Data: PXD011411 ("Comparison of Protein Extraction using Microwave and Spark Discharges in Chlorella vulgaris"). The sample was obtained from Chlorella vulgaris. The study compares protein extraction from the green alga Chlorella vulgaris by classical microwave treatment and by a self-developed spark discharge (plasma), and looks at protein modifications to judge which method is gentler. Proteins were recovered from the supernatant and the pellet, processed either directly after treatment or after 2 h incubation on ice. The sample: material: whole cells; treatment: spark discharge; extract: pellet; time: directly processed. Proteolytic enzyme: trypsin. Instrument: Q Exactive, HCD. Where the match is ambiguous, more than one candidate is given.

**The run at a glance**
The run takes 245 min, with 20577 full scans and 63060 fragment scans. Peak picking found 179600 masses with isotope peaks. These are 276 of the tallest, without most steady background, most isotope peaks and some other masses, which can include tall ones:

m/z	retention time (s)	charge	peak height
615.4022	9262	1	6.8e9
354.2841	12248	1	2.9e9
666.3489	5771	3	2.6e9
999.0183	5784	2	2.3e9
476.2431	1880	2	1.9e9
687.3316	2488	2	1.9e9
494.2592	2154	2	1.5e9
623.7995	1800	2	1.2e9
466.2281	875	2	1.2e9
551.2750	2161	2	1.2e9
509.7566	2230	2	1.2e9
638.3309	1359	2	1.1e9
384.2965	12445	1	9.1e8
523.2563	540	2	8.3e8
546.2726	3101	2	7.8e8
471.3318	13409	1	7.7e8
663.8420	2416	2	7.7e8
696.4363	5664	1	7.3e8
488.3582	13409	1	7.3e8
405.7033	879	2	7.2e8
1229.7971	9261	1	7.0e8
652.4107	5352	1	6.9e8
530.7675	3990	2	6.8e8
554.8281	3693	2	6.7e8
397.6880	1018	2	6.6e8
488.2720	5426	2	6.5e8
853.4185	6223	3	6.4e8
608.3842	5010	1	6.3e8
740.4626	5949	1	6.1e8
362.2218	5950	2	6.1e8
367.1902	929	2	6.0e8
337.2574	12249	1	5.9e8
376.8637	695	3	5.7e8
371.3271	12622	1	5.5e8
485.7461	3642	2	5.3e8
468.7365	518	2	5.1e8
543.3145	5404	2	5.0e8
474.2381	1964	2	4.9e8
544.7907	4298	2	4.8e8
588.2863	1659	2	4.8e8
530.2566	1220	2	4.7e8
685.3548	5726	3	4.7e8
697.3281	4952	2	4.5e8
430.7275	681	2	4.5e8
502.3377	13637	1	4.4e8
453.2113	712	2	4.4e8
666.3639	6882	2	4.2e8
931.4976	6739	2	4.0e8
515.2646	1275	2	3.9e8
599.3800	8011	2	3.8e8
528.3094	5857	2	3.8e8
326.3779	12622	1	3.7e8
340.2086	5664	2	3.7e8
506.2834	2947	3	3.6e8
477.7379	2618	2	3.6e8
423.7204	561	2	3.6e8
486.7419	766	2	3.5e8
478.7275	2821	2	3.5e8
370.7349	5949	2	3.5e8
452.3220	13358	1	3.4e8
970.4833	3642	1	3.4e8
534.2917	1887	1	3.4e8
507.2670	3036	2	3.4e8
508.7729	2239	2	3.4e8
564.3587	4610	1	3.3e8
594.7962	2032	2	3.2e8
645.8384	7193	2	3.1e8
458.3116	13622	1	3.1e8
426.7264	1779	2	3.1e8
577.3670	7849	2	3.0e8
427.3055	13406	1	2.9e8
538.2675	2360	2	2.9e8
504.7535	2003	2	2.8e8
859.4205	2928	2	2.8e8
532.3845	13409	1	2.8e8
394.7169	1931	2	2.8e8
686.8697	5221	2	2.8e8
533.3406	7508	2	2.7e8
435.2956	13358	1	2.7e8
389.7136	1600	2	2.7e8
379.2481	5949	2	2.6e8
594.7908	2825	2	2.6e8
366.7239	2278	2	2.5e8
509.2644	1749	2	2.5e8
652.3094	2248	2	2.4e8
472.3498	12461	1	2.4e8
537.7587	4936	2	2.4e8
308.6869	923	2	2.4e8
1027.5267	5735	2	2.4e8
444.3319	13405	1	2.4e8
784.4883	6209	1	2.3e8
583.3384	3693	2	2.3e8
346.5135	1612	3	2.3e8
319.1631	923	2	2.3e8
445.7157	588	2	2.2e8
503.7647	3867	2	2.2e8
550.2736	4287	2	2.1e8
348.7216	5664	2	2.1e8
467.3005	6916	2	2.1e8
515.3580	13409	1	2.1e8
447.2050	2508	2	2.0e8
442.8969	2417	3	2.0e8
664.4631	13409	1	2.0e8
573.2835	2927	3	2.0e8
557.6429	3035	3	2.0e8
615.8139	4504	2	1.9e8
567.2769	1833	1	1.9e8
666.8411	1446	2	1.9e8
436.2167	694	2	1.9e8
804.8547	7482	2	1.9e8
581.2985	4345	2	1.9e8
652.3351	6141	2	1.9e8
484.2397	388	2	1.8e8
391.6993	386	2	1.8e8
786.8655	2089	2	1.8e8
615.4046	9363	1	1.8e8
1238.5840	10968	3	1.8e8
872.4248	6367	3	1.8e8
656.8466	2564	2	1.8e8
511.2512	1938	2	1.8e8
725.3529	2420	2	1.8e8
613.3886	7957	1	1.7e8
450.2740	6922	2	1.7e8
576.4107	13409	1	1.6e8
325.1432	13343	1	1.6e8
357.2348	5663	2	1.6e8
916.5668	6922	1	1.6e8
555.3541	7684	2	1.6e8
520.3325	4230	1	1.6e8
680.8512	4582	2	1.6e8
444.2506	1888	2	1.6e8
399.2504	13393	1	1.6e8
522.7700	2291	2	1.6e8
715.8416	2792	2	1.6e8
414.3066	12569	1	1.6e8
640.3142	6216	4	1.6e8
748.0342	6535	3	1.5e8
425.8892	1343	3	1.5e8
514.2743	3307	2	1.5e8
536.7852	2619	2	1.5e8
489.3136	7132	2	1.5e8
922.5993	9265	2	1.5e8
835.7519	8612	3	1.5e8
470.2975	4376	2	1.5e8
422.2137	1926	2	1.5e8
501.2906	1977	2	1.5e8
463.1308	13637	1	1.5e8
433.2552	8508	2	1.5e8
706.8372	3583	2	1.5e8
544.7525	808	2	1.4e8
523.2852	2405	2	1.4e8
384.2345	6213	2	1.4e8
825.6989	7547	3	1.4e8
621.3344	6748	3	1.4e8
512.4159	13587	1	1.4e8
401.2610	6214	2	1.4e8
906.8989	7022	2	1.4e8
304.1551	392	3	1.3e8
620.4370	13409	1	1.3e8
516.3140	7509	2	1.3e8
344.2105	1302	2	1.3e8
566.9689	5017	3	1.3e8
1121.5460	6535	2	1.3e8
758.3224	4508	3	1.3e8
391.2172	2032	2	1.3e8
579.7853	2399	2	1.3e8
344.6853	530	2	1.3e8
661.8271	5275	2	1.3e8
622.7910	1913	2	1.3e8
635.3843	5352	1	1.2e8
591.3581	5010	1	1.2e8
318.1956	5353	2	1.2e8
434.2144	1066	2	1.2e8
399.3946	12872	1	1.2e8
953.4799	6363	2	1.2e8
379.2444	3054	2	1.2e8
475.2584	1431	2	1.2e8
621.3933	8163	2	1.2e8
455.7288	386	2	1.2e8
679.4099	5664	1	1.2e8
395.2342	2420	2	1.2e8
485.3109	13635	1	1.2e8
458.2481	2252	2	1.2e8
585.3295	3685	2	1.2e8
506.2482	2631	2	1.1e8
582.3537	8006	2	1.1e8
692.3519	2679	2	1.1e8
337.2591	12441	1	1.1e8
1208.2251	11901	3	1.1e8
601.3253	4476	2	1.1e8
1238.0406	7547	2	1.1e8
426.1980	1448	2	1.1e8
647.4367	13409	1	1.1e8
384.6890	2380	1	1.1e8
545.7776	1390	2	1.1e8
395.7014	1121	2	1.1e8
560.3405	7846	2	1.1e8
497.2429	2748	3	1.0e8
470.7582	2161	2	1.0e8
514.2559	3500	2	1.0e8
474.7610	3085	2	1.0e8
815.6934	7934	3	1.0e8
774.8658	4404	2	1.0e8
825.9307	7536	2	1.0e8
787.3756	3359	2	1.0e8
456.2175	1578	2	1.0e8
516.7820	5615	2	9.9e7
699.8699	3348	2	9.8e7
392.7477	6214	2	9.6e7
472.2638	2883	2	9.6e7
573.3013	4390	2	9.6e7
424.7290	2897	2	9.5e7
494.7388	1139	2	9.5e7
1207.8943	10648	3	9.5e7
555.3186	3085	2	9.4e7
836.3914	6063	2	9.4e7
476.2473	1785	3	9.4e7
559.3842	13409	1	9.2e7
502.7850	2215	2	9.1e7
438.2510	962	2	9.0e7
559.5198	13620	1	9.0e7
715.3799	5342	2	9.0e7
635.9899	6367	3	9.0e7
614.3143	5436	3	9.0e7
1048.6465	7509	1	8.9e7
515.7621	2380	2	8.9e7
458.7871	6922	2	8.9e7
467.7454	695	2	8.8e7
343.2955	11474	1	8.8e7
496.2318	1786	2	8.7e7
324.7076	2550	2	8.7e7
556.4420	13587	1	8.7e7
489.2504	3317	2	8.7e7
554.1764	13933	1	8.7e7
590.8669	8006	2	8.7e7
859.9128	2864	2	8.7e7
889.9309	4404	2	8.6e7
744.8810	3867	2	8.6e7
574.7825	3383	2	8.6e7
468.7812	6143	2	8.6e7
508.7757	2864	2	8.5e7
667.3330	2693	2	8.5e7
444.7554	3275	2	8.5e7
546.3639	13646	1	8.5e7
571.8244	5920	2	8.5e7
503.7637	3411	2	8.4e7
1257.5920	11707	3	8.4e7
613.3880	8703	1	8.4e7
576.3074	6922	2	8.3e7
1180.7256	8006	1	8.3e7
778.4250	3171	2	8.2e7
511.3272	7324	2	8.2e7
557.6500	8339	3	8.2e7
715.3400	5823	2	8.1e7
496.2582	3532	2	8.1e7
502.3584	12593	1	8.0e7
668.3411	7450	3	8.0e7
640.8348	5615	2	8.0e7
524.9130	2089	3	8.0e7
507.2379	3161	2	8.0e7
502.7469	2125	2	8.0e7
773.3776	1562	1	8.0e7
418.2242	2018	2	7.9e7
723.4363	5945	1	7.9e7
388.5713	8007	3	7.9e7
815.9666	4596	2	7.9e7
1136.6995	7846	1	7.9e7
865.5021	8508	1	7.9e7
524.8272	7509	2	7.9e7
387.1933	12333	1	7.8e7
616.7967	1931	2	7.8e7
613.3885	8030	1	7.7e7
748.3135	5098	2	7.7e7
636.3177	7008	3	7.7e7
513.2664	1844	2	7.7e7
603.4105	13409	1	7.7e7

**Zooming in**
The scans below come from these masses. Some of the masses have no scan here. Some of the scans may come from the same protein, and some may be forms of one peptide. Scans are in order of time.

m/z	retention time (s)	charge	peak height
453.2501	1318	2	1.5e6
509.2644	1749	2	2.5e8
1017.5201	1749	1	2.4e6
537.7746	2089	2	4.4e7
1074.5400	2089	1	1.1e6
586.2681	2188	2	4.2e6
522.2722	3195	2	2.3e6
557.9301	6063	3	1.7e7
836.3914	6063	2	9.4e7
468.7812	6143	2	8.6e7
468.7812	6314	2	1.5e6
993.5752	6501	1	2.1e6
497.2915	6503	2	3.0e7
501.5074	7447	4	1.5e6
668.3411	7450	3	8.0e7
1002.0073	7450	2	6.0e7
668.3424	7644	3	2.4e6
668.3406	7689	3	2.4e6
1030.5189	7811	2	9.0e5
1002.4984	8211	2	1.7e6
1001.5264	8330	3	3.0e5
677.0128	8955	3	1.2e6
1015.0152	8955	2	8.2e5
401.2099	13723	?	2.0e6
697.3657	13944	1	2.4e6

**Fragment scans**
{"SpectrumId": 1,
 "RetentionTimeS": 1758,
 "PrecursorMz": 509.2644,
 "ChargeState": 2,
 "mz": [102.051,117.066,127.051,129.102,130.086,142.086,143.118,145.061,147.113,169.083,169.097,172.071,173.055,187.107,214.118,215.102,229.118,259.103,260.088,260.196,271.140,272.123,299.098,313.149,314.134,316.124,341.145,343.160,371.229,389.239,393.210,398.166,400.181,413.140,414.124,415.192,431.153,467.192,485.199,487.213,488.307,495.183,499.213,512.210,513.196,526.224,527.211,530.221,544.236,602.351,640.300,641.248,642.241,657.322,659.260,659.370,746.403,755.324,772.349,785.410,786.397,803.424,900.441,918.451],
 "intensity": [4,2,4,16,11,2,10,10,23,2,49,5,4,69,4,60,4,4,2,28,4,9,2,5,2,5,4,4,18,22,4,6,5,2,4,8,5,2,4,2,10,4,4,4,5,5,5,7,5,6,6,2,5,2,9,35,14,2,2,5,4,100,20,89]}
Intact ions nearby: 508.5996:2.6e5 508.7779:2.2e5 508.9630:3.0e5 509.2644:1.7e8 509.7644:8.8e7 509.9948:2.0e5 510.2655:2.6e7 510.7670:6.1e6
Ranking:
1. VDGSGNVELK, firm, 99%
From: 33kDa oxygen evolving protein of photosystem II (D9Q98_002581, A0A9D4TTL9)
Peak annotations: 117.066 GS-CO internal; 127.051 GS-H2O internal; 129.102 y1-H2O; 130.086 y1-NH3; 145.061 GS internal; 147.113 y1; 172.071 GN internal; 173.055 DG internal; 187.107 a2; 214.118 NV internal; 215.102 b2; 229.118 VE internal; 259.103 SGN internal; 260.088 DGS internal; 260.196 y2; 271.140 GNV internal; 272.123 b3; 316.124 GSGN internal; 341.145 b4-H2O; 343.160 NVE internal; 371.229 y3-H2O; 389.239 y3; 393.210 y8-H2O++; 398.166 b5-H2O; 400.181 GNVE internal; 488.307 y4; 512.210 b6-H2O; 513.196 b6-NH3; 530.221 b6; 602.351 y5; 659.370 y6; 746.403 y7; 785.410 y8-H2O; 786.397 y8-NH3; 803.424 y8; 900.441 y9-H2O; 918.451 y9

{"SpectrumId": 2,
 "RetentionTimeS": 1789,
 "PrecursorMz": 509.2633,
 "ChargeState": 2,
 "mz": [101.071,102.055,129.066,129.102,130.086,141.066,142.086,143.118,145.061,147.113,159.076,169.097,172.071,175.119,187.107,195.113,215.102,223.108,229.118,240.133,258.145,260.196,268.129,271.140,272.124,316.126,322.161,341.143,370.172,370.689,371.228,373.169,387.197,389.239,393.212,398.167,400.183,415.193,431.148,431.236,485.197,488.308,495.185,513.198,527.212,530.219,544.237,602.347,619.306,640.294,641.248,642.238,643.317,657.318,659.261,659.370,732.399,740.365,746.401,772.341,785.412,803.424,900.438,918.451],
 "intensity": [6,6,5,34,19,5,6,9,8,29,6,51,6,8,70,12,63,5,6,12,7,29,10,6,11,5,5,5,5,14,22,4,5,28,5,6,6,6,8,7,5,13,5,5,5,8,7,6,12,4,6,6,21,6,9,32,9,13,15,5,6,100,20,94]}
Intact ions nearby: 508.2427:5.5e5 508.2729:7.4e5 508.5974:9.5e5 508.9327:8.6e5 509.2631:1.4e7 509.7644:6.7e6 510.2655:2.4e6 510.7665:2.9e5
The same precursor as scan 1. Shared peaks include that scan's y2, y3, y4, y5, y6, y7, y8 and y9.
Ranking:
1. VDGSGNVELK, firm, 99%
From: 33kDa oxygen evolving protein of photosystem II (D9Q98_002581, A0A9D4TTL9)
Peak annotations: 102.055 immonium E; 129.102 y1-H2O; 130.086 y1-NH3; 145.061 GS internal; 147.113 y1; 172.071 GN internal; 187.107 a2; 215.102 b2; 229.118 VE internal; 260.196 y2; 271.140 GNV internal; 272.124 b3; 316.126 GSGN internal; 341.143 b4-H2O; 371.228 y3-H2O; 389.239 y3; 393.212 y8-H2O++; 398.167 b5-H2O; 400.183 GNVE internal; 488.308 y4; 513.198 b6-NH3; 530.219 b6; 602.347 y5; 659.370 y6; 746.401 y7; 785.412 y8-H2O; 803.424 y8; 900.438 y9-H2O; 918.451 y9

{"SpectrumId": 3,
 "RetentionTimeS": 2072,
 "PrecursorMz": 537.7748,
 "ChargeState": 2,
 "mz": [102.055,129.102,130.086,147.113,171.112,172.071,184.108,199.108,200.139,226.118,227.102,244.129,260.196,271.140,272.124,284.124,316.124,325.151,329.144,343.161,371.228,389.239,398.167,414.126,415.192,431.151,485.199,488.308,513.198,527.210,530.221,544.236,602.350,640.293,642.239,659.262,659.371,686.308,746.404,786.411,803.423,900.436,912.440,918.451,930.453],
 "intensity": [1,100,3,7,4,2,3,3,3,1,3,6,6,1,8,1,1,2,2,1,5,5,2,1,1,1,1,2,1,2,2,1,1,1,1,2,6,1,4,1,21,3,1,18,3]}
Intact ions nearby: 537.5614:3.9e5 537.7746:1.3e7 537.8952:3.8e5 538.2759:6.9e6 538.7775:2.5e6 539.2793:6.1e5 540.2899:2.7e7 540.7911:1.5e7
Relative to scan 1, this peptide measures about 57.02 Da heavier. The peaks in common include that scan's y2, y3, y4, y5, y6, y7, y8 and y9. Shifted by that mass: scan 1's b2 to 272.124, b3 to 329.144.
Ranking:
1. [Carbamidomethyl]-VDGSGNVELK, good, 85%
From: 33kDa oxygen evolving protein of photosystem II (D9Q98_002581, A0A9D4TTL9)
Peak annotations: 102.055 immonium E; 129.102 a1; 130.086 y1-NH3; 147.113 y1; 172.071 GN internal; 244.129 a2; 260.196 y2; 271.140 GNV internal; 272.124 b2; 316.124 GSGN internal; 325.151 NVE-H2O internal; 329.144 b3; 343.161 NVE internal; 371.228 y3-H2O; 389.239 y3; 398.167 b4-H2O; 488.308 y4; 602.350 y5; 659.371 y6; 686.308 b7; 746.404 y7; 803.423 y8; 900.436 y9-H2O; 918.451 y9

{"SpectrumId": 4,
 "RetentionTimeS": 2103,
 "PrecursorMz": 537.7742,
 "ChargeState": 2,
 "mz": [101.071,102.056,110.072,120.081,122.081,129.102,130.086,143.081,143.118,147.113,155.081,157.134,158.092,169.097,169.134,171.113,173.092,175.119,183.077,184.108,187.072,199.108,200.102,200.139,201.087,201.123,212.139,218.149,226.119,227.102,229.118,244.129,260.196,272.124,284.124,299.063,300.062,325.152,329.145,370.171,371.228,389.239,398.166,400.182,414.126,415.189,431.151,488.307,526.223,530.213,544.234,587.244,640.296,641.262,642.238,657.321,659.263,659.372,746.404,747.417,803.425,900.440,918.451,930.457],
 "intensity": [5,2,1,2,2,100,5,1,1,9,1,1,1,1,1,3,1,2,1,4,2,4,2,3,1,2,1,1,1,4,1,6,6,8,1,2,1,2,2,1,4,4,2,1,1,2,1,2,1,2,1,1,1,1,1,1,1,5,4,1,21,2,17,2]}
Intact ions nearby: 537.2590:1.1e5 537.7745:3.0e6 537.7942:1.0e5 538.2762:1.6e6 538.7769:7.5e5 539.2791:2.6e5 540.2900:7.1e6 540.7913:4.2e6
Same precursor as scan 3. Shared peaks include that scan's y1, y2, y3, y4, y6, y7, y8 and y9.
Ranking:
1. [Carbamidomethyl]-VDGSGNVELK, good, 85%
From: 33kDa oxygen evolving protein of photosystem II (D9Q98_002581, A0A9D4TTL9)
Peak annotations: 102.056 immonium E; 129.102 a1; 130.086 y1-NH3; 147.113 y1; 201.123 VE-CO internal; 229.118 VE internal; 244.129 a2; 260.196 y2; 272.124 b2; 329.145 b3; 371.228 y3-H2O; 389.239 y3; 398.166 b4-H2O; 400.182 GNVE internal; 488.307 y4; 587.244 b6; 659.372 y6; 746.404 y7; 803.425 y8; 900.440 y9-H2O; 918.451 y9

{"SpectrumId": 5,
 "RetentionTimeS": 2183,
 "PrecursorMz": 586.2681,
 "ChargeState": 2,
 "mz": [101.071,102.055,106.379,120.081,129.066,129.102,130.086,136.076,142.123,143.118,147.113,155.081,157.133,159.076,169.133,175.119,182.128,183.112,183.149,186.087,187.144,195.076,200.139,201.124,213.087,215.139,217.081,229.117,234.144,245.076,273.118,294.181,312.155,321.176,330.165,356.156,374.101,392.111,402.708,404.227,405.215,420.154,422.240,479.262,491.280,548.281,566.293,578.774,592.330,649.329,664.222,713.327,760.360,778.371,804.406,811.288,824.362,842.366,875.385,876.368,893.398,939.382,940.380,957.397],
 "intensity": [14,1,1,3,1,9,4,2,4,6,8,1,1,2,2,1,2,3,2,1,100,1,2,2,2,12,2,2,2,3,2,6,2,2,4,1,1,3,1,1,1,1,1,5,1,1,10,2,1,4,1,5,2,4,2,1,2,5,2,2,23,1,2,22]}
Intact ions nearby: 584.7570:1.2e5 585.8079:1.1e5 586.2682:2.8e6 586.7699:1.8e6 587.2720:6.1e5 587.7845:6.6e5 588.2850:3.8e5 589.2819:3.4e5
Ranking:
1. TLDEM[Oxidation]SGQFK, firm, 99%
From: 33kDa oxygen evolving protein of photosystem II (D9Q98_002581, A0A9D4TTL9)
Peak annotations: 101.071 immonium Q; 102.055 immonium E; 120.081 immonium F; 129.102 y1-H2O; 130.086 y1-NH3; 147.113 y1; 186.087 GQ internal; 187.144 a2; 201.124 LD-CO internal; 215.139 b2; 217.081 DE-CO internal; 229.117 LD internal; 245.076 DE internal; 273.118 SGQ internal; 294.181 y2; 312.155 b3-H2O; 330.165 b3; 374.101 DEM[Oxidation]-H2O internal; 392.111 DEM[Oxidation] internal; 404.227 y3-H2O; 405.215 y3-NH3; 420.154 M[Oxidation]SGQ internal; 422.240 y3; 479.262 y4; 548.281 y5-H2O; 566.293 y5; 649.329 y6-CH4SO; 713.327 y6; 778.371 y7-CH4SO; 824.362 y7-H2O; 842.366 y7; 893.398 y8-CH4SO; 939.382 y8-H2O; 957.397 y8

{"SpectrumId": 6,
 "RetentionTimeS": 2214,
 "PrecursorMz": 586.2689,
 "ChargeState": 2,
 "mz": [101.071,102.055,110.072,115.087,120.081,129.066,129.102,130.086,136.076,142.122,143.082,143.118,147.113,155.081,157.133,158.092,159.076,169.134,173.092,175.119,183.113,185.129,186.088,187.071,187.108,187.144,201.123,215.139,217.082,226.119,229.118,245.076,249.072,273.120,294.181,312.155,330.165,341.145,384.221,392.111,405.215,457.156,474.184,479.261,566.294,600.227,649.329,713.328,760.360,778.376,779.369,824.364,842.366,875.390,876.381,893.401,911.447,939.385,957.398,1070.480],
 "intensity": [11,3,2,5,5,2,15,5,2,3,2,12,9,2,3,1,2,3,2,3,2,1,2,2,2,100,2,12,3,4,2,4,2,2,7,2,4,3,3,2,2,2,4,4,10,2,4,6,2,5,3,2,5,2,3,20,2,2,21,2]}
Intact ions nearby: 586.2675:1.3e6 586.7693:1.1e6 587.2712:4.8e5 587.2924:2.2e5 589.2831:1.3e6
The same precursor as scan 5. Shared peaks include that scan's b3, y1, y2, y4, y5, y6, y7 and y8.
Ranking:
1. TLDEM[Oxidation]SGQFK, firm, 99%
From: 33kDa oxygen evolving protein of photosystem II (D9Q98_002581, A0A9D4TTL9)
Peak annotations: 101.071 immonium Q; 102.055 immonium E; 120.081 immonium F; 129.102 y1-H2O; 130.086 y1-NH3; 147.113 y1; 158.092 GQ-CO internal; 186.088 GQ internal; 187.144 a2; 201.123 LD-CO internal; 215.139 b2; 217.082 DE-CO internal; 229.118 LD internal; 245.076 DE internal; 273.120 SGQ internal; 294.181 y2; 312.155 b3-H2O; 330.165 b3; 392.111 DEM[Oxidation] internal; 405.215 y3-NH3; 479.261 y4; 566.294 y5; 649.329 y6-CH4SO; 713.328 y6; 778.376 y7-CH4SO; 824.364 y7-H2O; 842.366 y7; 893.401 y8-CH4SO; 939.385 y8-H2O; 957.398 y8; 1070.480 y9

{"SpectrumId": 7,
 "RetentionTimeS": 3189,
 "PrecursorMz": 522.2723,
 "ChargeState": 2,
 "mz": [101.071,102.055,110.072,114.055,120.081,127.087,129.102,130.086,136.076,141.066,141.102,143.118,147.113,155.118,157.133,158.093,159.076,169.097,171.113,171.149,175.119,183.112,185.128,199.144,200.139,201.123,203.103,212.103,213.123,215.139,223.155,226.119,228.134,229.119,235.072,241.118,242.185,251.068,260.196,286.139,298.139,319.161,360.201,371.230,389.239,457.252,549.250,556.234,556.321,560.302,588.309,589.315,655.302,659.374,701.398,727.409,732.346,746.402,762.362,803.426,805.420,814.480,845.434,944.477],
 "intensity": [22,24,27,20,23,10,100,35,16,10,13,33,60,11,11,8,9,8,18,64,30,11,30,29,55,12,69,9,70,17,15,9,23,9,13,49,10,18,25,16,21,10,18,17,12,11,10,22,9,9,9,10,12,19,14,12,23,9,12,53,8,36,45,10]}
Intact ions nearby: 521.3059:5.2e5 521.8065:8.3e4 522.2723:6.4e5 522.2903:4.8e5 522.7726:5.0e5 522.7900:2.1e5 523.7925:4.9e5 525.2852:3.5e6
Compared with scan 1, the neutral mass is about 26.02 Da heavier. Recurring here: scan 1's y1, y2, y3, y6, y7 and y8. Shifted by that mass: that scan's b2 to 241.118, b3 to 298.139, b6 to 556.234.
Ranking:
1. [Delta:H(2)C(2)]-VDGSGNVELK, good, 85%
From: 33kDa oxygen evolving protein of photosystem II (D9Q98_002581, A0A9D4TTL9)
Peak annotations: 102.055 immonium E; 129.102 y1-H2O; 130.086 y1-NH3; 147.113 y1; 213.123 a2; 241.118 b2; 242.185 y2-H2O; 260.196 y2; 298.139 b3; 371.230 y3-H2O; 389.239 y3; 556.234 b6; 655.302 b7; 659.374 y6; 746.402 y7; 803.426 y8

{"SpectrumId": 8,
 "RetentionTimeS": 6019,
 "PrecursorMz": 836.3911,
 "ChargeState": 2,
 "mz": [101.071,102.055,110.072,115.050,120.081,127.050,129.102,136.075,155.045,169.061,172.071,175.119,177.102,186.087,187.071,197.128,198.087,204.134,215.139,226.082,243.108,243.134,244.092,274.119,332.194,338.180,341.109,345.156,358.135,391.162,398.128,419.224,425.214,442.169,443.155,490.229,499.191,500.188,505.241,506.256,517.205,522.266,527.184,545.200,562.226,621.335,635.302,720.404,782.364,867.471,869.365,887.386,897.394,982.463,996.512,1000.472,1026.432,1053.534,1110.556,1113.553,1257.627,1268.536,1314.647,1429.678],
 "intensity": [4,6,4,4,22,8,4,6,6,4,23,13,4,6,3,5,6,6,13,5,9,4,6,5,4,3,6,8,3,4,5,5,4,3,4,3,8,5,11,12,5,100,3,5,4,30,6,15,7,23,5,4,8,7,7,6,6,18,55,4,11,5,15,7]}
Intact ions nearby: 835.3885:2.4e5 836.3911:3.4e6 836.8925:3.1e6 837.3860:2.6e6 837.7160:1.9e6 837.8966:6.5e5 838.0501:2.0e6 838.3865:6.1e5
Ranking:
1. GNADGFGGEFVVPSYR, firm, 99%
From: 33kDa oxygen evolving protein of photosystem II (D9Q98_002581, A0A9D4TTL9)
Peak annotations: 102.055 immonium E; 115.050 GG internal; 120.081 immonium F; 136.075 immonium Y; 155.045 b2-NH3; 172.071 b2; 175.119 y1; 186.087 NA internal; 187.071 AD internal; 197.128 VP internal; 226.082 b3-NH3; 243.108 b3; 244.092 ADG internal; 338.180 y2; 341.109 b4-NH3; 358.135 b4; 391.162 ADGF internal; 398.128 b5-NH3; 425.214 y3; 505.241 y4-NH3; 522.266 y4; 545.200 b6-NH3; 562.226 b6; 621.335 y5; 720.404 y6; 867.471 y7; 996.512 y8; 1053.534 y9; 1110.556 y10; 1257.627 y11; 1314.647 y12; 1429.678 y13
Another precursor seems to contribute: EIETYHNLLEGGQEDFESSGAGK (3+), giving 204.134 y2; 243.134 b2; 332.194 y4; 419.224 y5; 506.256 y6; 635.302 y7; 782.364 y8; 887.386 b7; 897.394 y9; 1000.472 b8; 1026.432 y10; 1113.553 b9; 1268.536 y13

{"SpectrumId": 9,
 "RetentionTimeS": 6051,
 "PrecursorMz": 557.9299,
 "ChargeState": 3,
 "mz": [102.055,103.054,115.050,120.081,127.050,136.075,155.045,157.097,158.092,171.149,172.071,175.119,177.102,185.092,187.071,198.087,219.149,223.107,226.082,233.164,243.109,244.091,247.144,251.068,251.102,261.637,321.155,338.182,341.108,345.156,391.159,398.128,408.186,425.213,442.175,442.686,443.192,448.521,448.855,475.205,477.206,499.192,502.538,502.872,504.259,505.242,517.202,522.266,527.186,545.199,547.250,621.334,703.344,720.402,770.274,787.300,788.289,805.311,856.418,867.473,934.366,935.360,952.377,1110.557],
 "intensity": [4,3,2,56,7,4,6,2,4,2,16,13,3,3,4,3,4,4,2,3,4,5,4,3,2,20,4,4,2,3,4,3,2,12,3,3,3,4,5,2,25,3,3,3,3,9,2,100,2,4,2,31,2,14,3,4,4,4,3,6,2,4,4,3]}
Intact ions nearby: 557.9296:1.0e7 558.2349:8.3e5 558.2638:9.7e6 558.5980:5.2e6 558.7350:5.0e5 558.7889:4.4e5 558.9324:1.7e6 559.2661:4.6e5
The same neutral mass as scan 8, at another charge. The peaks in common include that scan's y1, y2, y3, y4, y5, y6, y7 and y10.
Ranking:
1. GNADGFGGEFVVPSYR, firm, 99%
From: 33kDa oxygen evolving protein of photosystem II (D9Q98_002581, A0A9D4TTL9)
Peak annotations: 102.055 immonium E; 115.050 GG internal; 120.081 immonium F; 136.075 immonium Y; 155.045 b2-NH3; 157.097 PS-CO internal; 158.092 y1-NH3; 172.071 b2; 175.119 y1; 185.092 PS internal; 187.071 AD internal; 219.149 FV-CO internal; 223.107 SY-CO internal; 226.082 b3-NH3; 243.109 b3; 244.091 ADG internal; 247.144 FV internal; 251.102 SY internal; 261.637 y4++; 321.155 y2-NH3; 338.182 y2; 341.108 b4-NH3; 391.159 ADGF internal; 398.128 b5-NH3; 408.186 y3-NH3; 425.213 y3; 504.259 y4-H2O; 505.242 y4-NH3; 522.266 y4; 545.199 b6-NH3; 621.334 y5; 720.402 y6; 787.300 b9-H2O; 788.289 b9-NH3; 805.311 b9; 867.473 y7; 934.366 b10-H2O; 952.377 b10; 1110.557 y10

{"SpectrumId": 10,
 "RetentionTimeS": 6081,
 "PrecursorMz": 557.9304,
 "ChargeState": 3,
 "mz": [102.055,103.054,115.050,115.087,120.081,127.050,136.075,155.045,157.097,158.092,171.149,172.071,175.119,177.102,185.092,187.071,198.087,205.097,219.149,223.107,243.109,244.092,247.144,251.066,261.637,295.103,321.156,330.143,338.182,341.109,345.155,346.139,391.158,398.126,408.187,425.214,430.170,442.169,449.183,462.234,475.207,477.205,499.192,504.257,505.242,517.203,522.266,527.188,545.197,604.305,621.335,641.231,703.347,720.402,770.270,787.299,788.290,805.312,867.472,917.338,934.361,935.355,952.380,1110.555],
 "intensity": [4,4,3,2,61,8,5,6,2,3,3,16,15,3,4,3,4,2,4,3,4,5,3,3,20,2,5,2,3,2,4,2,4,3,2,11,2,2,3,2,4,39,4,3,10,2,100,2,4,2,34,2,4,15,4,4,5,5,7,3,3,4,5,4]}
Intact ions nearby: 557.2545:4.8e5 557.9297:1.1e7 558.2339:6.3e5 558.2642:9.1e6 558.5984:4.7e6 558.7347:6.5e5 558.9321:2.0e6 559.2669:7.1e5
The same precursor as scan 9. The peaks in common include that scan's y2, y3, y4, y4++, y5, y6, y7 and y10.
Ranking:
1. GNADGFGGEFVVPSYR, firm, 99%
From: 33kDa oxygen evolving protein of photosystem II (D9Q98_002581, A0A9D4TTL9)
Peak annotations: 102.055 immonium E; 115.050 GG internal; 120.081 immonium F; 136.075 immonium Y; 155.045 b2-NH3; 157.097 PS-CO internal; 158.092 y1-NH3; 172.071 b2; 175.119 y1; 177.102 GF-CO internal; 185.092 PS internal; 187.071 AD internal; 205.097 GF internal; 219.149 FV-CO internal; 243.109 b3; 244.092 ADG internal; 247.144 FV internal; 261.637 y4++; 321.156 y2-NH3; 338.182 y2; 341.109 b4-NH3; 391.158 ADGF internal; 398.126 b5-NH3; 408.187 y3-NH3; 425.214 y3; 504.257 y4-H2O; 505.242 y4-NH3; 522.266 y4; 545.197 b6-NH3; 604.305 y5-NH3; 621.335 y5; 720.402 y6; 787.299 b9-H2O; 788.290 b9-NH3; 805.312 b9; 867.472 y7; 934.361 b10-H2O; 935.355 b10-NH3; 952.380 b10; 1110.555 y10

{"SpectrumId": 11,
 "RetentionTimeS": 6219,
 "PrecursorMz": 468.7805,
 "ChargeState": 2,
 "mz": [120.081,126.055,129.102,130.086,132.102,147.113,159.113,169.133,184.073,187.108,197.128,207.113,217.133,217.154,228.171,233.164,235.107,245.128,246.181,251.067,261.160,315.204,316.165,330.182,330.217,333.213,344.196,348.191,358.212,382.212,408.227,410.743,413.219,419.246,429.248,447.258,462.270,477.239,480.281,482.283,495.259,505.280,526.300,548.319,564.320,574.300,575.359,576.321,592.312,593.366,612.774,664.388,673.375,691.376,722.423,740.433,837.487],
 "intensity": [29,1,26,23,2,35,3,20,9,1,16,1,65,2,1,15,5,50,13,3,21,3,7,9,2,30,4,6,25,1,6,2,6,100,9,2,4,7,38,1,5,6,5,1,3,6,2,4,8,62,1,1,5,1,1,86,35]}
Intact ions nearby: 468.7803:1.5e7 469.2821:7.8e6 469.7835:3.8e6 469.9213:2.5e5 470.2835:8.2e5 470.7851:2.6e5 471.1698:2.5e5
Ranking:
1. VPFLFSVK, firm, 99%
From: 33kDa oxygen evolving protein of photosystem II (D9Q98_002581, A0A9D4TTL9)
Peak annotations: 120.081 immonium F; 129.102 y1-H2O; 130.086 y1-NH3; 147.113 y1; 159.113 SV-CO internal; 169.133 a2; 187.108 SV internal; 197.128 b2; 207.113 FS-CO internal; 217.133 PF-CO internal; 228.171 y2-H2O; 233.164 FL-CO internal; 235.107 FS internal; 245.128 PF internal; 246.181 y2; 261.160 FL internal; 315.204 y3-H2O; 330.182 LFS-H2O internal; 333.213 y3; 344.196 b3; 348.191 LFS internal; 358.212 PFL internal; 408.227 FLF internal; 419.246 y7++; 447.258 LFSV internal; 462.270 y4-H2O; 480.281 y4; 495.259 FLFS internal; 505.280 PFLF internal; 575.359 y5-H2O; 592.312 PFLFS internal; 593.366 y5; 673.375 b6-H2O; 691.376 b6; 722.423 y6-H2O; 740.433 y6; 837.487 y7

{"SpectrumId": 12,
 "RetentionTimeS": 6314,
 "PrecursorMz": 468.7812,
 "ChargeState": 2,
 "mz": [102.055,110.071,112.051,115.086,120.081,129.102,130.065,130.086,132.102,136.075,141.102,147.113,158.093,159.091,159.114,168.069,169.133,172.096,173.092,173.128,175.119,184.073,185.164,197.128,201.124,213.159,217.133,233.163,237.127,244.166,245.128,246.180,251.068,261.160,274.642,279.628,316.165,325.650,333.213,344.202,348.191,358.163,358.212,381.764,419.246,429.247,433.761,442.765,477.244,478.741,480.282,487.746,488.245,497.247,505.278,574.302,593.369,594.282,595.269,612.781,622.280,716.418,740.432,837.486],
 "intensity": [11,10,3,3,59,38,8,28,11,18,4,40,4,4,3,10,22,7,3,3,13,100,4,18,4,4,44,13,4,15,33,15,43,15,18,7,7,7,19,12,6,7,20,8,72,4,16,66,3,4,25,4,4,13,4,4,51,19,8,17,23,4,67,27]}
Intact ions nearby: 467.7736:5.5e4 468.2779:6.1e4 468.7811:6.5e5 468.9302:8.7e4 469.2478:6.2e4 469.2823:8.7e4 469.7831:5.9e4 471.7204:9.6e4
The same precursor as scan 11, but 2 min later. The peaks in common include that scan's y1, y2, y3, y4, y5, y6, y7 and y7++.
Ranking:
1. VPFLFSVK, firm, 99%
From: 33kDa oxygen evolving protein of photosystem II (D9Q98_002581, A0A9D4TTL9)
Peak annotations: 120.081 immonium F; 129.102 y1-H2O; 130.086 y1-NH3; 147.113 y1; 169.133 a2; 197.128 b2; 246.180 y2; 333.213 y3; 348.191 LFS internal; 358.212 PFL internal; 419.246 y7++; 480.282 y4; 505.278 PFLF internal; 593.369 y5; 740.432 y6; 837.486 y7

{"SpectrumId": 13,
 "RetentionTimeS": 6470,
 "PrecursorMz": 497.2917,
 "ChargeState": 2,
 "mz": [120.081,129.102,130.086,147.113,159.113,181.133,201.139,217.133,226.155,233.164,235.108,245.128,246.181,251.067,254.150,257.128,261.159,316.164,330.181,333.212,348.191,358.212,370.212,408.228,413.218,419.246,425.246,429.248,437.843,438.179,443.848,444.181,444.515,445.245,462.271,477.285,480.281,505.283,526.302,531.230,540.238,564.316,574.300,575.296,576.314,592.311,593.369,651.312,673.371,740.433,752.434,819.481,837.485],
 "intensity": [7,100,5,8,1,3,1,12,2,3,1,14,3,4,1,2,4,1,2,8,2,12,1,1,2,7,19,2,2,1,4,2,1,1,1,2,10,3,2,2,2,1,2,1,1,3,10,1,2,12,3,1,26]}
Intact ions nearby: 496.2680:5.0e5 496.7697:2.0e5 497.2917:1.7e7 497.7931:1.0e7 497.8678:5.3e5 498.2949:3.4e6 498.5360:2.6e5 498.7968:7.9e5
Compared with scan 12, the neutral mass is about 57.02 Da heavier. Recurring here: that scan's y1, y2, y3, y4, y5, y6, y7 and y7++. Moved by the same mass: that scan's b2 to 254.150.
Ranking:
1. [Carbamidomethyl]-VPFLFSVK, good, 90%
From: 33kDa oxygen evolving protein of photosystem II (D9Q98_002581, A0A9D4TTL9)
Peak annotations: 120.081 immonium F; 129.102 a1; 130.086 y1-NH3; 147.113 y1; 217.133 PF-CO internal; 226.155 a2; 233.164 FL-CO internal; 235.108 FS internal; 245.128 PF internal; 246.181 y2; 254.150 b2; 261.159 FL internal; 330.181 LFS-H2O internal; 333.212 y3; 348.191 LFS internal; 358.212 PFL internal; 408.228 FLF internal; 419.246 y7++; 462.271 y4-H2O; 480.281 y4; 505.283 PFLF internal; 592.311 PFLFS internal; 593.369 y5; 740.433 y6; 819.481 y7-H2O; 837.485 y7

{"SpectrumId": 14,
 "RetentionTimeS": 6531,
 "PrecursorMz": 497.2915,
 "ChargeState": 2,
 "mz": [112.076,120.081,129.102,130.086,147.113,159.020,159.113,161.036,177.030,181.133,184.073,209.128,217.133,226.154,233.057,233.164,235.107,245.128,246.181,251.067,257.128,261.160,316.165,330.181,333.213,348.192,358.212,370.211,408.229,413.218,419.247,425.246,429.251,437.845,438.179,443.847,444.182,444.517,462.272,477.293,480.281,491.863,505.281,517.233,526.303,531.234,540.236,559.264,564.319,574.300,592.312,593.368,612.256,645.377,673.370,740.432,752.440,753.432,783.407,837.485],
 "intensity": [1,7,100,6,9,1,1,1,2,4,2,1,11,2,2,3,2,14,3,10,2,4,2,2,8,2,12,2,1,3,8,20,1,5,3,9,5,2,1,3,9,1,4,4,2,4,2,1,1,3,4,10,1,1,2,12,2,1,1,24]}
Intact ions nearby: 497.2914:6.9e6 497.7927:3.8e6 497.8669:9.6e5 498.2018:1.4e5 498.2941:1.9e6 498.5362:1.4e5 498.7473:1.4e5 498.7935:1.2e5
The same precursor as scan 13. The peaks in common include that scan's y1, y2, y3, y4, y5, y6, y7 and y7++.
Ranking:
1. [Carbamidomethyl]-VPFLFSVK, good, 90%
From: 33kDa oxygen evolving protein of photosystem II (D9Q98_002581, A0A9D4TTL9)
Peak annotations: 120.081 immonium F; 129.102 a1; 130.086 y1-NH3; 147.113 y1; 217.133 PF-CO internal; 226.154 a2; 233.164 FL-CO internal; 235.107 FS internal; 245.128 PF internal; 246.181 y2; 261.160 FL internal; 330.181 LFS-H2O internal; 333.213 y3; 348.192 LFS internal; 358.212 PFL internal; 408.229 FLF internal; 419.247 y7++; 462.272 y4-H2O; 480.281 y4; 505.281 PFLF internal; 592.312 PFLFS internal; 593.368 y5; 740.432 y6; 837.485 y7

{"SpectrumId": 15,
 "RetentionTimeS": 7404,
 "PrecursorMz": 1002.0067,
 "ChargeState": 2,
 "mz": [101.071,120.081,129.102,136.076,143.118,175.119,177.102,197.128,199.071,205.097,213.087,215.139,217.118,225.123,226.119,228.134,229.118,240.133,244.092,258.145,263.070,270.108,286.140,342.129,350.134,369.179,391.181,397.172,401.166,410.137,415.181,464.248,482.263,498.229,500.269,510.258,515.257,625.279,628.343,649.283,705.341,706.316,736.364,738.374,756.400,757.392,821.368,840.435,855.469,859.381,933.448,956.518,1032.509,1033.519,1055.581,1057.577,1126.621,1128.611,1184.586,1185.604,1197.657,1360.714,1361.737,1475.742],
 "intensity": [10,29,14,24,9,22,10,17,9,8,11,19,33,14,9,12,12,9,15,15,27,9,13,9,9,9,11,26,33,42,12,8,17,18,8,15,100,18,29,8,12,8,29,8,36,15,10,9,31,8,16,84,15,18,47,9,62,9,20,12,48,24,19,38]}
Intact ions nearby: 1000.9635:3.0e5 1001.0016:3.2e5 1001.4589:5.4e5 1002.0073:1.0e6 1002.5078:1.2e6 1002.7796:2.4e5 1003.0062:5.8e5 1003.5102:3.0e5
Ranking:
1. ELDGIDYAAVTVQLPGGER, firm, 99%
From: 33kDa oxygen evolving protein of photosystem II (D9Q98_002581, A0A9D4TTL9)
Peak annotations: 101.071 immonium Q; 136.076 immonium Y; 175.119 y1; 215.139 a2; 225.123 b2-H2O; 228.134 VQ internal; 229.118 LD internal; 244.092 GGE internal; 286.140 LDG internal; 350.134 DYA internal; 397.172 b4-H2O; 401.166 DGID internal; 415.181 b4; 498.229 y5-NH3; 510.258 b5-H2O; 515.257 y5; 625.279 b6-H2O; 628.343 y6; 738.374 y14++; 756.400 y7; 855.469 y8; 859.381 b8-H2O; 956.518 y9; 1055.581 y10; 1126.621 y11; 1197.657 y12; 1360.714 y13; 1475.742 y14

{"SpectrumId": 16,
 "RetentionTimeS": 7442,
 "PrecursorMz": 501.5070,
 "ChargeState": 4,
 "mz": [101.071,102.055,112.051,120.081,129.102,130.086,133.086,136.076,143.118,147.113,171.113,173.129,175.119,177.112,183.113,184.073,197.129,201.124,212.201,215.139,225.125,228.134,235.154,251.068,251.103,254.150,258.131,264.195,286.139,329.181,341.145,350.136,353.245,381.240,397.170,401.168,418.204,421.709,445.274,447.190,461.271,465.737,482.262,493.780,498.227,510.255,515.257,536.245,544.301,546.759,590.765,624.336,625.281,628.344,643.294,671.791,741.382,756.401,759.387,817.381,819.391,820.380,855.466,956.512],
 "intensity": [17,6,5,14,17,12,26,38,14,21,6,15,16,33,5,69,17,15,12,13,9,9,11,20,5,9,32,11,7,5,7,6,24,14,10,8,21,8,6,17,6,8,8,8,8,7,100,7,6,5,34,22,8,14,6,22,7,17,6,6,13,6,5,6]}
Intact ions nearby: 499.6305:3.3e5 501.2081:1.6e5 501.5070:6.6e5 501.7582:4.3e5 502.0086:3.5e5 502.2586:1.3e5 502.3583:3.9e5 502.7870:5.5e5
The same neutral mass as scan 15, in a different charge state. The peaks in common include scan 15's y1, y5, y6, y7, y8 and y9.
Ranking:
1. ELDGIDYAAVTVQLPGGER, good, 90%
From: 33kDa oxygen evolving protein of photosystem II (D9Q98_002581, A0A9D4TTL9)
Peak annotations: 101.071 immonium Q; 102.055 a1; 136.076 immonium Y; 175.119 y1; 215.139 a2; 225.125 b2-H2O; 258.131 y5++; 286.139 LDG internal; 329.181 TVQ internal; 341.145 PGGE internal; 350.136 DYA internal; 397.170 b4-H2O; 401.168 DGID internal; 418.204 y4; 498.227 y5-NH3; 510.255 b5-H2O; 515.257 y5; 625.281 b6-H2O; 628.344 y6; 643.294 b6; 756.401 y7; 855.466 y8; 956.512 y9

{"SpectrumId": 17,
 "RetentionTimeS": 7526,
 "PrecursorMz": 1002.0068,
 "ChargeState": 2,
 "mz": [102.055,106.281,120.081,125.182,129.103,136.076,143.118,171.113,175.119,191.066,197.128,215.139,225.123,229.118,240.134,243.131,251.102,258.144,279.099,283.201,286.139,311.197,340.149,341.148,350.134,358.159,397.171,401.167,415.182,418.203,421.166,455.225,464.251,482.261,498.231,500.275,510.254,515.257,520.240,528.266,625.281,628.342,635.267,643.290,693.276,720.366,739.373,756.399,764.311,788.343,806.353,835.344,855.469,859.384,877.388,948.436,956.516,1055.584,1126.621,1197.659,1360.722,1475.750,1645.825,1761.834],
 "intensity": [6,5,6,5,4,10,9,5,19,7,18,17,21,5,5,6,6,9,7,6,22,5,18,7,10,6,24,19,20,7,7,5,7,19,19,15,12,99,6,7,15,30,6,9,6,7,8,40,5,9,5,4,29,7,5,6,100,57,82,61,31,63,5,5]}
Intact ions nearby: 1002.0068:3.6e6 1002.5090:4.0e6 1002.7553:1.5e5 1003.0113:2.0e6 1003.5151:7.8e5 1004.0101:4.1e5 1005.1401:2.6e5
Same neutral mass as scan 16, at another charge. Recurring here: that scan's b6, y1, y4, y5, y6, y7, y8 and y9.
Ranking:
1. ELDGIDYAAVTVQLPGGER, firm, 99%
From: 33kDa oxygen evolving protein of photosystem II (D9Q98_002581, A0A9D4TTL9)
Peak annotations: 102.055 a1; 136.076 immonium Y; 143.118 GI-CO internal; 171.113 GI internal; 175.119 y1; 215.139 a2; 225.123 b2-H2O; 229.118 LD internal; 243.131 b2; 251.102 DY-CO internal; 279.099 DY internal; 286.139 LDG internal; 340.149 b3-H2O; 341.148 PGGE internal; 350.134 DYA internal; 358.159 b3; 397.171 b4-H2O; 401.167 DGID internal; 415.182 b4; 418.203 y4; 498.231 y5-NH3; 500.275 a5; 510.254 b5-H2O; 515.257 y5; 528.266 b5; 625.281 b6-H2O; 628.342 y6; 643.290 b6; 739.373 y7-NH3; 756.399 y7; 788.343 b7-H2O; 806.353 b7; 855.469 y8; 859.384 b8-H2O; 877.388 b8; 948.436 b9; 956.516 y9; 1055.584 y10; 1126.621 y11; 1197.659 y12; 1360.722 y13; 1475.750 y14

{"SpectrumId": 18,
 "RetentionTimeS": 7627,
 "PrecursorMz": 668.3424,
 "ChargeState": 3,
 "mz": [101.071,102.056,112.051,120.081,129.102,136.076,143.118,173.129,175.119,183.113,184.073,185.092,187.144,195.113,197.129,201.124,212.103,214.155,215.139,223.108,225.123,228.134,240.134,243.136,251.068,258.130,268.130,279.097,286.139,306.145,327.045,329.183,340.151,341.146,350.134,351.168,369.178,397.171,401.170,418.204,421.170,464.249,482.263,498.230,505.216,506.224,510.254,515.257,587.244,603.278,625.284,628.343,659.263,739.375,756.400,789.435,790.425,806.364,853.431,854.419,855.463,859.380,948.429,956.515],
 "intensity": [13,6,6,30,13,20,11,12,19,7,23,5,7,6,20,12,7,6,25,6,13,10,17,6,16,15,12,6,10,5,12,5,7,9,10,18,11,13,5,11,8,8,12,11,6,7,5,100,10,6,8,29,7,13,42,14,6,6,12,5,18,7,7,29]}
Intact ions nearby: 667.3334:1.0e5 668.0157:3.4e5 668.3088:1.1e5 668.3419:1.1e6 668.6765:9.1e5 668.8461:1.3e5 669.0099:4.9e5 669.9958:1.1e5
The same neutral mass as scan 17, in a different charge state, but 2 min later. Shared peaks include that scan's b9, y1, y4, y5, y6, y7, y8 and y9.
Ranking:
1. ELDGIDYAAVTVQLPGGER, firm, 99%
From: 33kDa oxygen evolving protein of photosystem II (D9Q98_002581, A0A9D4TTL9)
Peak annotations: 101.071 immonium Q; 102.056 a1; 136.076 immonium Y; 173.129 VT-CO internal; 175.119 y1; 183.113 VT-H2O internal; 201.124 VT internal; 212.103 PGG internal; 215.139 a2; 225.123 b2-H2O; 228.134 VQ internal; 243.136 b2; 258.130 y5++; 279.097 DY internal; 286.139 LDG internal; 306.145 YAA internal; 329.183 TVQ internal; 340.151 b3-H2O; 341.146 PGGE internal; 350.134 DYA internal; 397.171 b4-H2O; 401.170 DGID internal; 418.204 y4; 421.170 DYAA internal; 498.230 y5-NH3; 510.254 b5-H2O; 515.257 y5; 625.284 b6-H2O; 628.343 y6; 739.375 y7-NH3; 756.400 y7; 806.364 b7; 855.463 y8; 859.380 b8-H2O; 948.429 b9; 956.515 y9

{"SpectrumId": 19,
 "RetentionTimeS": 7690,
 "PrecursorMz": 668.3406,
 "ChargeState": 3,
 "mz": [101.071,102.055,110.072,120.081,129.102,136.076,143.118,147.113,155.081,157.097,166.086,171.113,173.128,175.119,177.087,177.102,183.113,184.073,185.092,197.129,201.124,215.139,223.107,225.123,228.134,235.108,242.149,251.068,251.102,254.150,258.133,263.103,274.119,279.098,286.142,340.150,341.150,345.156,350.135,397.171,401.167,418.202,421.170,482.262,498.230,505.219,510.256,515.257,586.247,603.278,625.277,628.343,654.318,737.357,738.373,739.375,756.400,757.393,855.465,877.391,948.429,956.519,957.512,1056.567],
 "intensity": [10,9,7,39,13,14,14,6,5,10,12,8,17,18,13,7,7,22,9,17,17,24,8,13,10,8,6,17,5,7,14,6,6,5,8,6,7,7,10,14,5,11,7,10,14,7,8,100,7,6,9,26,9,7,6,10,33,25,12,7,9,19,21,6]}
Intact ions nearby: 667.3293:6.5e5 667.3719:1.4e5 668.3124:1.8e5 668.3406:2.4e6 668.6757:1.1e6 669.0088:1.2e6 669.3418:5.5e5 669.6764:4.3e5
The same neutral mass as scan 17, at another charge, but 3 min later. Recurring here: that scan's b9, y1, y4, y5, y6, y7, y8 and y9.
Ranking:
1. ELDGIDYAAVTVQLPGGER, firm, 99%
From: 33kDa oxygen evolving protein of photosystem II (D9Q98_002581, A0A9D4TTL9)
Peak annotations: 101.071 immonium Q; 102.055 a1; 136.076 immonium Y; 143.118 GI-CO internal; 155.081 PG internal; 171.113 GI internal; 173.128 VT-CO internal; 175.119 y1; 183.113 VT-H2O internal; 201.124 VT internal; 215.139 a2; 225.123 b2-H2O; 228.134 VQ internal; 235.108 YA internal; 242.149 QL internal; 251.102 DY-CO internal; 258.133 y5++; 279.098 DY internal; 286.142 LDG internal; 340.150 b3-H2O; 350.135 DYA internal; 397.171 b4-H2O; 401.167 DGID internal; 418.202 y4; 421.170 DYAA internal; 498.230 y5-NH3; 510.256 b5-H2O; 515.257 y5; 625.277 b6-H2O; 628.343 y6; 738.373 y14++; 739.375 y7-NH3; 756.400 y7; 855.465 y8; 877.391 b8; 948.429 b9; 956.519 y9

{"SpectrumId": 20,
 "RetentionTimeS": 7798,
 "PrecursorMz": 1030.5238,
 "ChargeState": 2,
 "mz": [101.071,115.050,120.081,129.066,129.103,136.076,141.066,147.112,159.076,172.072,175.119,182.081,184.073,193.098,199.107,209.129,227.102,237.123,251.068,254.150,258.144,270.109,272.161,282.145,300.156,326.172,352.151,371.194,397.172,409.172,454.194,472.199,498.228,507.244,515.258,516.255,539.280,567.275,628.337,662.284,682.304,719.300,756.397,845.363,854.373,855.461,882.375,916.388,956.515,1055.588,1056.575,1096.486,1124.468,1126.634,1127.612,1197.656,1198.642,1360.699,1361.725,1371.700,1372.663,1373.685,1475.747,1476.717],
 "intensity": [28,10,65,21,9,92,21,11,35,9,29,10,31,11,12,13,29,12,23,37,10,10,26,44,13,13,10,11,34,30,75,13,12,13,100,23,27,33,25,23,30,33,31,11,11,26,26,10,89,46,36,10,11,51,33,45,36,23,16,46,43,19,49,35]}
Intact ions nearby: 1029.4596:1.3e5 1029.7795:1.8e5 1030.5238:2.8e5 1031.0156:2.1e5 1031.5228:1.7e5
Ranking:
1. E[Carbamidomethyl]LDGIDYAAVTVQLPGGER, speculative, 30%
From: 33kDa oxygen evolving protein of photosystem II (D9Q98_002581, A0A9D4TTL9), if the peptide is right
Peak annotations: 101.071 immonium Q; 115.050 GG internal; 136.076 immonium Y; 159.076 a1; 175.119 y1; 272.161 a2; 282.145 b2-H2O; 300.156 b2; 397.172 b3-H2O; 454.194 b4-H2O; 472.199 b4; 498.228 y5-NH3; 515.258 y5; 567.275 b5-H2O; 628.337 y6; 682.304 b6-H2O; 756.397 y7; 845.363 b7-H2O; 855.461 y8; 916.388 b8-H2O; 956.515 y9; 1055.588 y10; 1126.634 y11; 1197.656 y12; 1360.699 y13; 1475.747 y14

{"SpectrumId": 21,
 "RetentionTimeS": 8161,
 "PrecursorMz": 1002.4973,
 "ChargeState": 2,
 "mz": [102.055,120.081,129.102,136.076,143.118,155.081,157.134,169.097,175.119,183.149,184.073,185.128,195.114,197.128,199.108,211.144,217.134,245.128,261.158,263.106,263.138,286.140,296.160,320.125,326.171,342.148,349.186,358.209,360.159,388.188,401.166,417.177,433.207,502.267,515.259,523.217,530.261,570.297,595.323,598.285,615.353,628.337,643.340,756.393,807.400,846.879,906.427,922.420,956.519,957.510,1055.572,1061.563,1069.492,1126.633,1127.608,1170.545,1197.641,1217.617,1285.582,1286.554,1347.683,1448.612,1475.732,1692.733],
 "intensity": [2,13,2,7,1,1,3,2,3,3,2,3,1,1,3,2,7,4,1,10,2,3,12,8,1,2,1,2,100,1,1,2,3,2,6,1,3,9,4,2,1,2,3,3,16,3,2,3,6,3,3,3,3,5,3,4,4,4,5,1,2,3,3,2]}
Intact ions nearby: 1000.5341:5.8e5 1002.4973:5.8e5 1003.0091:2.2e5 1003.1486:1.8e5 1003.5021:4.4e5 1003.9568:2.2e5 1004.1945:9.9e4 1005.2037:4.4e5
Ranking: no reliable match

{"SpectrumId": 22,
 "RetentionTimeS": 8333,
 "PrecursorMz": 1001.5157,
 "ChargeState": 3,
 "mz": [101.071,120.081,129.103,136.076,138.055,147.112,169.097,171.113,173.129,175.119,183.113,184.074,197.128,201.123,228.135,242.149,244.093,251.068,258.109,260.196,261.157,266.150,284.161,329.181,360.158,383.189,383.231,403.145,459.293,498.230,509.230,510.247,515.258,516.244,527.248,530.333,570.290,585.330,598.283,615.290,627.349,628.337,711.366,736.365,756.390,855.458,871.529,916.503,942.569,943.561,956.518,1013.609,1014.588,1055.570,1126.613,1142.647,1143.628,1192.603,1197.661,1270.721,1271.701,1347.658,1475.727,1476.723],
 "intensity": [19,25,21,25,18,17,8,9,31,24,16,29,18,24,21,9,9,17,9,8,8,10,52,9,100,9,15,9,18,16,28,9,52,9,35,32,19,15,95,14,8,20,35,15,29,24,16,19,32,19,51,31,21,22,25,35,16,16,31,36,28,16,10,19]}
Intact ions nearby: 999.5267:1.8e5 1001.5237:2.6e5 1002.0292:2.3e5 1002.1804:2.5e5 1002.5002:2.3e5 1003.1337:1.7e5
Ranking:
1. VDGSGNVELKELDGIDYAAVTVQLPGGER as its M+1 isotope, good, 85%
From: 33kDa oxygen evolving protein of photosystem II (D9Q98_002581, A0A9D4TTL9)
Peak annotations: 101.071 immonium Q; 136.076 immonium Y; 175.119 y1; 242.149 AAV internal; 244.093 GGE internal; 329.181 TVQ internal; 498.230 y5-NH3; 515.258 y5; 628.337 y6; 756.390 y7; 855.458 y8; 956.518 y9; 1055.570 y10; 1126.613 y11; 1197.661 y12; 1475.727 y14; 1476.723 y14 iso1

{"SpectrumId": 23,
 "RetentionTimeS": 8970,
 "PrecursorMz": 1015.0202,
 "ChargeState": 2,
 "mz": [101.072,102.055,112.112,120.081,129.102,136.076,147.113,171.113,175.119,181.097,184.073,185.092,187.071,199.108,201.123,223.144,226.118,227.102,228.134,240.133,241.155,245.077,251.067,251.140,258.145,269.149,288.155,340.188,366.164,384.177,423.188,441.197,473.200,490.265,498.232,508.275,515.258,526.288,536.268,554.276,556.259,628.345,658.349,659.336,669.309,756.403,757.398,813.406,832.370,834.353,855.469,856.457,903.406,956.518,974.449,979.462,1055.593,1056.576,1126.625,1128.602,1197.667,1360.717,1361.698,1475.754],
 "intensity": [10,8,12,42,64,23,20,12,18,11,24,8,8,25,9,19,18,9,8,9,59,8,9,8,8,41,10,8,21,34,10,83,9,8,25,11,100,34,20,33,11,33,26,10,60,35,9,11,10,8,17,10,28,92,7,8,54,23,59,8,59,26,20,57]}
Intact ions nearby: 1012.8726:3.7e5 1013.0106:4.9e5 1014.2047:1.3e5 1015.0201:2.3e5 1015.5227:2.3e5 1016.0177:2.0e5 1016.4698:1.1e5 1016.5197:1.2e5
Against scan 18, this peptide measures about 26.02 Da heavier. The peaks in common include scan 18's y1, y5, y6, y7, y8 and y9. Shifted by that mass: scan 18's b2 to 269.149, b7 to 832.370, b9 to 974.449.
Ranking:
1. [Delta:H(2)C(2)]-ELDGIDYAAVTVQLPGGER, good, 85%
From: 33kDa oxygen evolving protein of photosystem II (D9Q98_002581, A0A9D4TTL9)
Peak annotations: 101.072 immonium Q; 102.055 immonium E; 136.076 immonium Y; 171.113 GI internal; 175.119 y1; 187.071 GE internal; 201.123 VT internal; 228.134 VQ internal; 241.155 a2; 251.140 b2-H2O; 269.149 b2; 366.164 b3-H2O; 384.177 b3; 423.188 b4-H2O; 441.197 b4; 498.232 y5-NH3; 515.258 y5; 526.288 a5; 536.268 b5-H2O; 554.276 b5; 628.345 y6; 669.309 b6; 756.403 y7; 832.370 b7; 855.469 y8; 903.406 b8; 956.518 y9; 974.449 b9; 1055.593 y10; 1126.625 y11; 1197.667 y12; 1360.717 y13; 1475.754 y14

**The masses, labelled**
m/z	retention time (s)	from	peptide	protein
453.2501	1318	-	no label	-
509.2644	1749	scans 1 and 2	VDGSGNVELK	33kDa oxygen evolving protein of photosystem II (A0A9D4TTL9)
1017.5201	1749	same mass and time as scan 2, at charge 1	VDGSGNVELK	33kDa oxygen evolving protein of photosystem II (A0A9D4TTL9)
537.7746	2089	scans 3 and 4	[Carbamidomethyl]-VDGSGNVELK	33kDa oxygen evolving protein of photosystem II (A0A9D4TTL9)
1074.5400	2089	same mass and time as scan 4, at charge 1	[Carbamidomethyl]-VDGSGNVELK	33kDa oxygen evolving protein of photosystem II (A0A9D4TTL9)
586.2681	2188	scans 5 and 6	TLDEM[Oxidation]SGQFK	33kDa oxygen evolving protein of photosystem II (A0A9D4TTL9)
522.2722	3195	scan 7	[Delta:H(2)C(2)]-VDGSGNVELK	33kDa oxygen evolving protein of photosystem II (A0A9D4TTL9)
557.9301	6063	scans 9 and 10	GNADGFGGEFVVPSYR	33kDa oxygen evolving protein of photosystem II (A0A9D4TTL9)
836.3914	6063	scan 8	GNADGFGGEFVVPSYR	33kDa oxygen evolving protein of photosystem II (A0A9D4TTL9)
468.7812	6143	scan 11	VPFLFSVK	33kDa oxygen evolving protein of photosystem II (A0A9D4TTL9)
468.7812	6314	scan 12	VPFLFSVK	33kDa oxygen evolving protein of photosystem II (A0A9D4TTL9)
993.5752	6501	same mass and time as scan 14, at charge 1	[Carbamidomethyl]-VPFLFSVK	33kDa oxygen evolving protein of photosystem II (A0A9D4TTL9)
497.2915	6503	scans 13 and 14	[Carbamidomethyl]-VPFLFSVK	33kDa oxygen evolving protein of photosystem II (A0A9D4TTL9)
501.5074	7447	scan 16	ELDGIDYAAVTVQLPGGER	33kDa oxygen evolving protein of photosystem II (A0A9D4TTL9)
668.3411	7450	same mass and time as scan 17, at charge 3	ELDGIDYAAVTVQLPGGER	33kDa oxygen evolving protein of photosystem II (A0A9D4TTL9)
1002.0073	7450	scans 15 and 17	ELDGIDYAAVTVQLPGGER	33kDa oxygen evolving protein of photosystem II (A0A9D4TTL9)
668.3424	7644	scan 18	ELDGIDYAAVTVQLPGGER	33kDa oxygen evolving protein of photosystem II (A0A9D4TTL9)
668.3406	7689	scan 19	ELDGIDYAAVTVQLPGGER	33kDa oxygen evolving protein of photosystem II (A0A9D4TTL9)
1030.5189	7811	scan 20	E[Carbamidomethyl]LDGIDYAAVTVQLPGGER (only a guess)	33kDa oxygen evolving protein of photosystem II (A0A9D4TTL9), if the peptide is right
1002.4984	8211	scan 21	no label	-
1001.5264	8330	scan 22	VDGSGNVELKELDGIDYAAVTVQLPGGER as its M+1 isotope	33kDa oxygen evolving protein of photosystem II (A0A9D4TTL9)
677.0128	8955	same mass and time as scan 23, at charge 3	[Delta:H(2)C(2)]-ELDGIDYAAVTVQLPGGER	33kDa oxygen evolving protein of photosystem II (A0A9D4TTL9)
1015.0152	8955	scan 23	[Delta:H(2)C(2)]-ELDGIDYAAVTVQLPGGER	33kDa oxygen evolving protein of photosystem II (A0A9D4TTL9)
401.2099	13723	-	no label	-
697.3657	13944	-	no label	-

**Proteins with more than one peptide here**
- Scans 1, 2, 3, 4, 5, 6, 7, 8, 9, 10, 11, 12, 13, 14, 15, 16, 17, 18, 19, 22 and 23: 6 peptides of 33kDa oxygen evolving protein of photosystem II (D9Q98_002581, A0A9D4TTL9). These scans cover residues 137-183 and 189-204 of its 297 residues. Scan 20 may belong here too.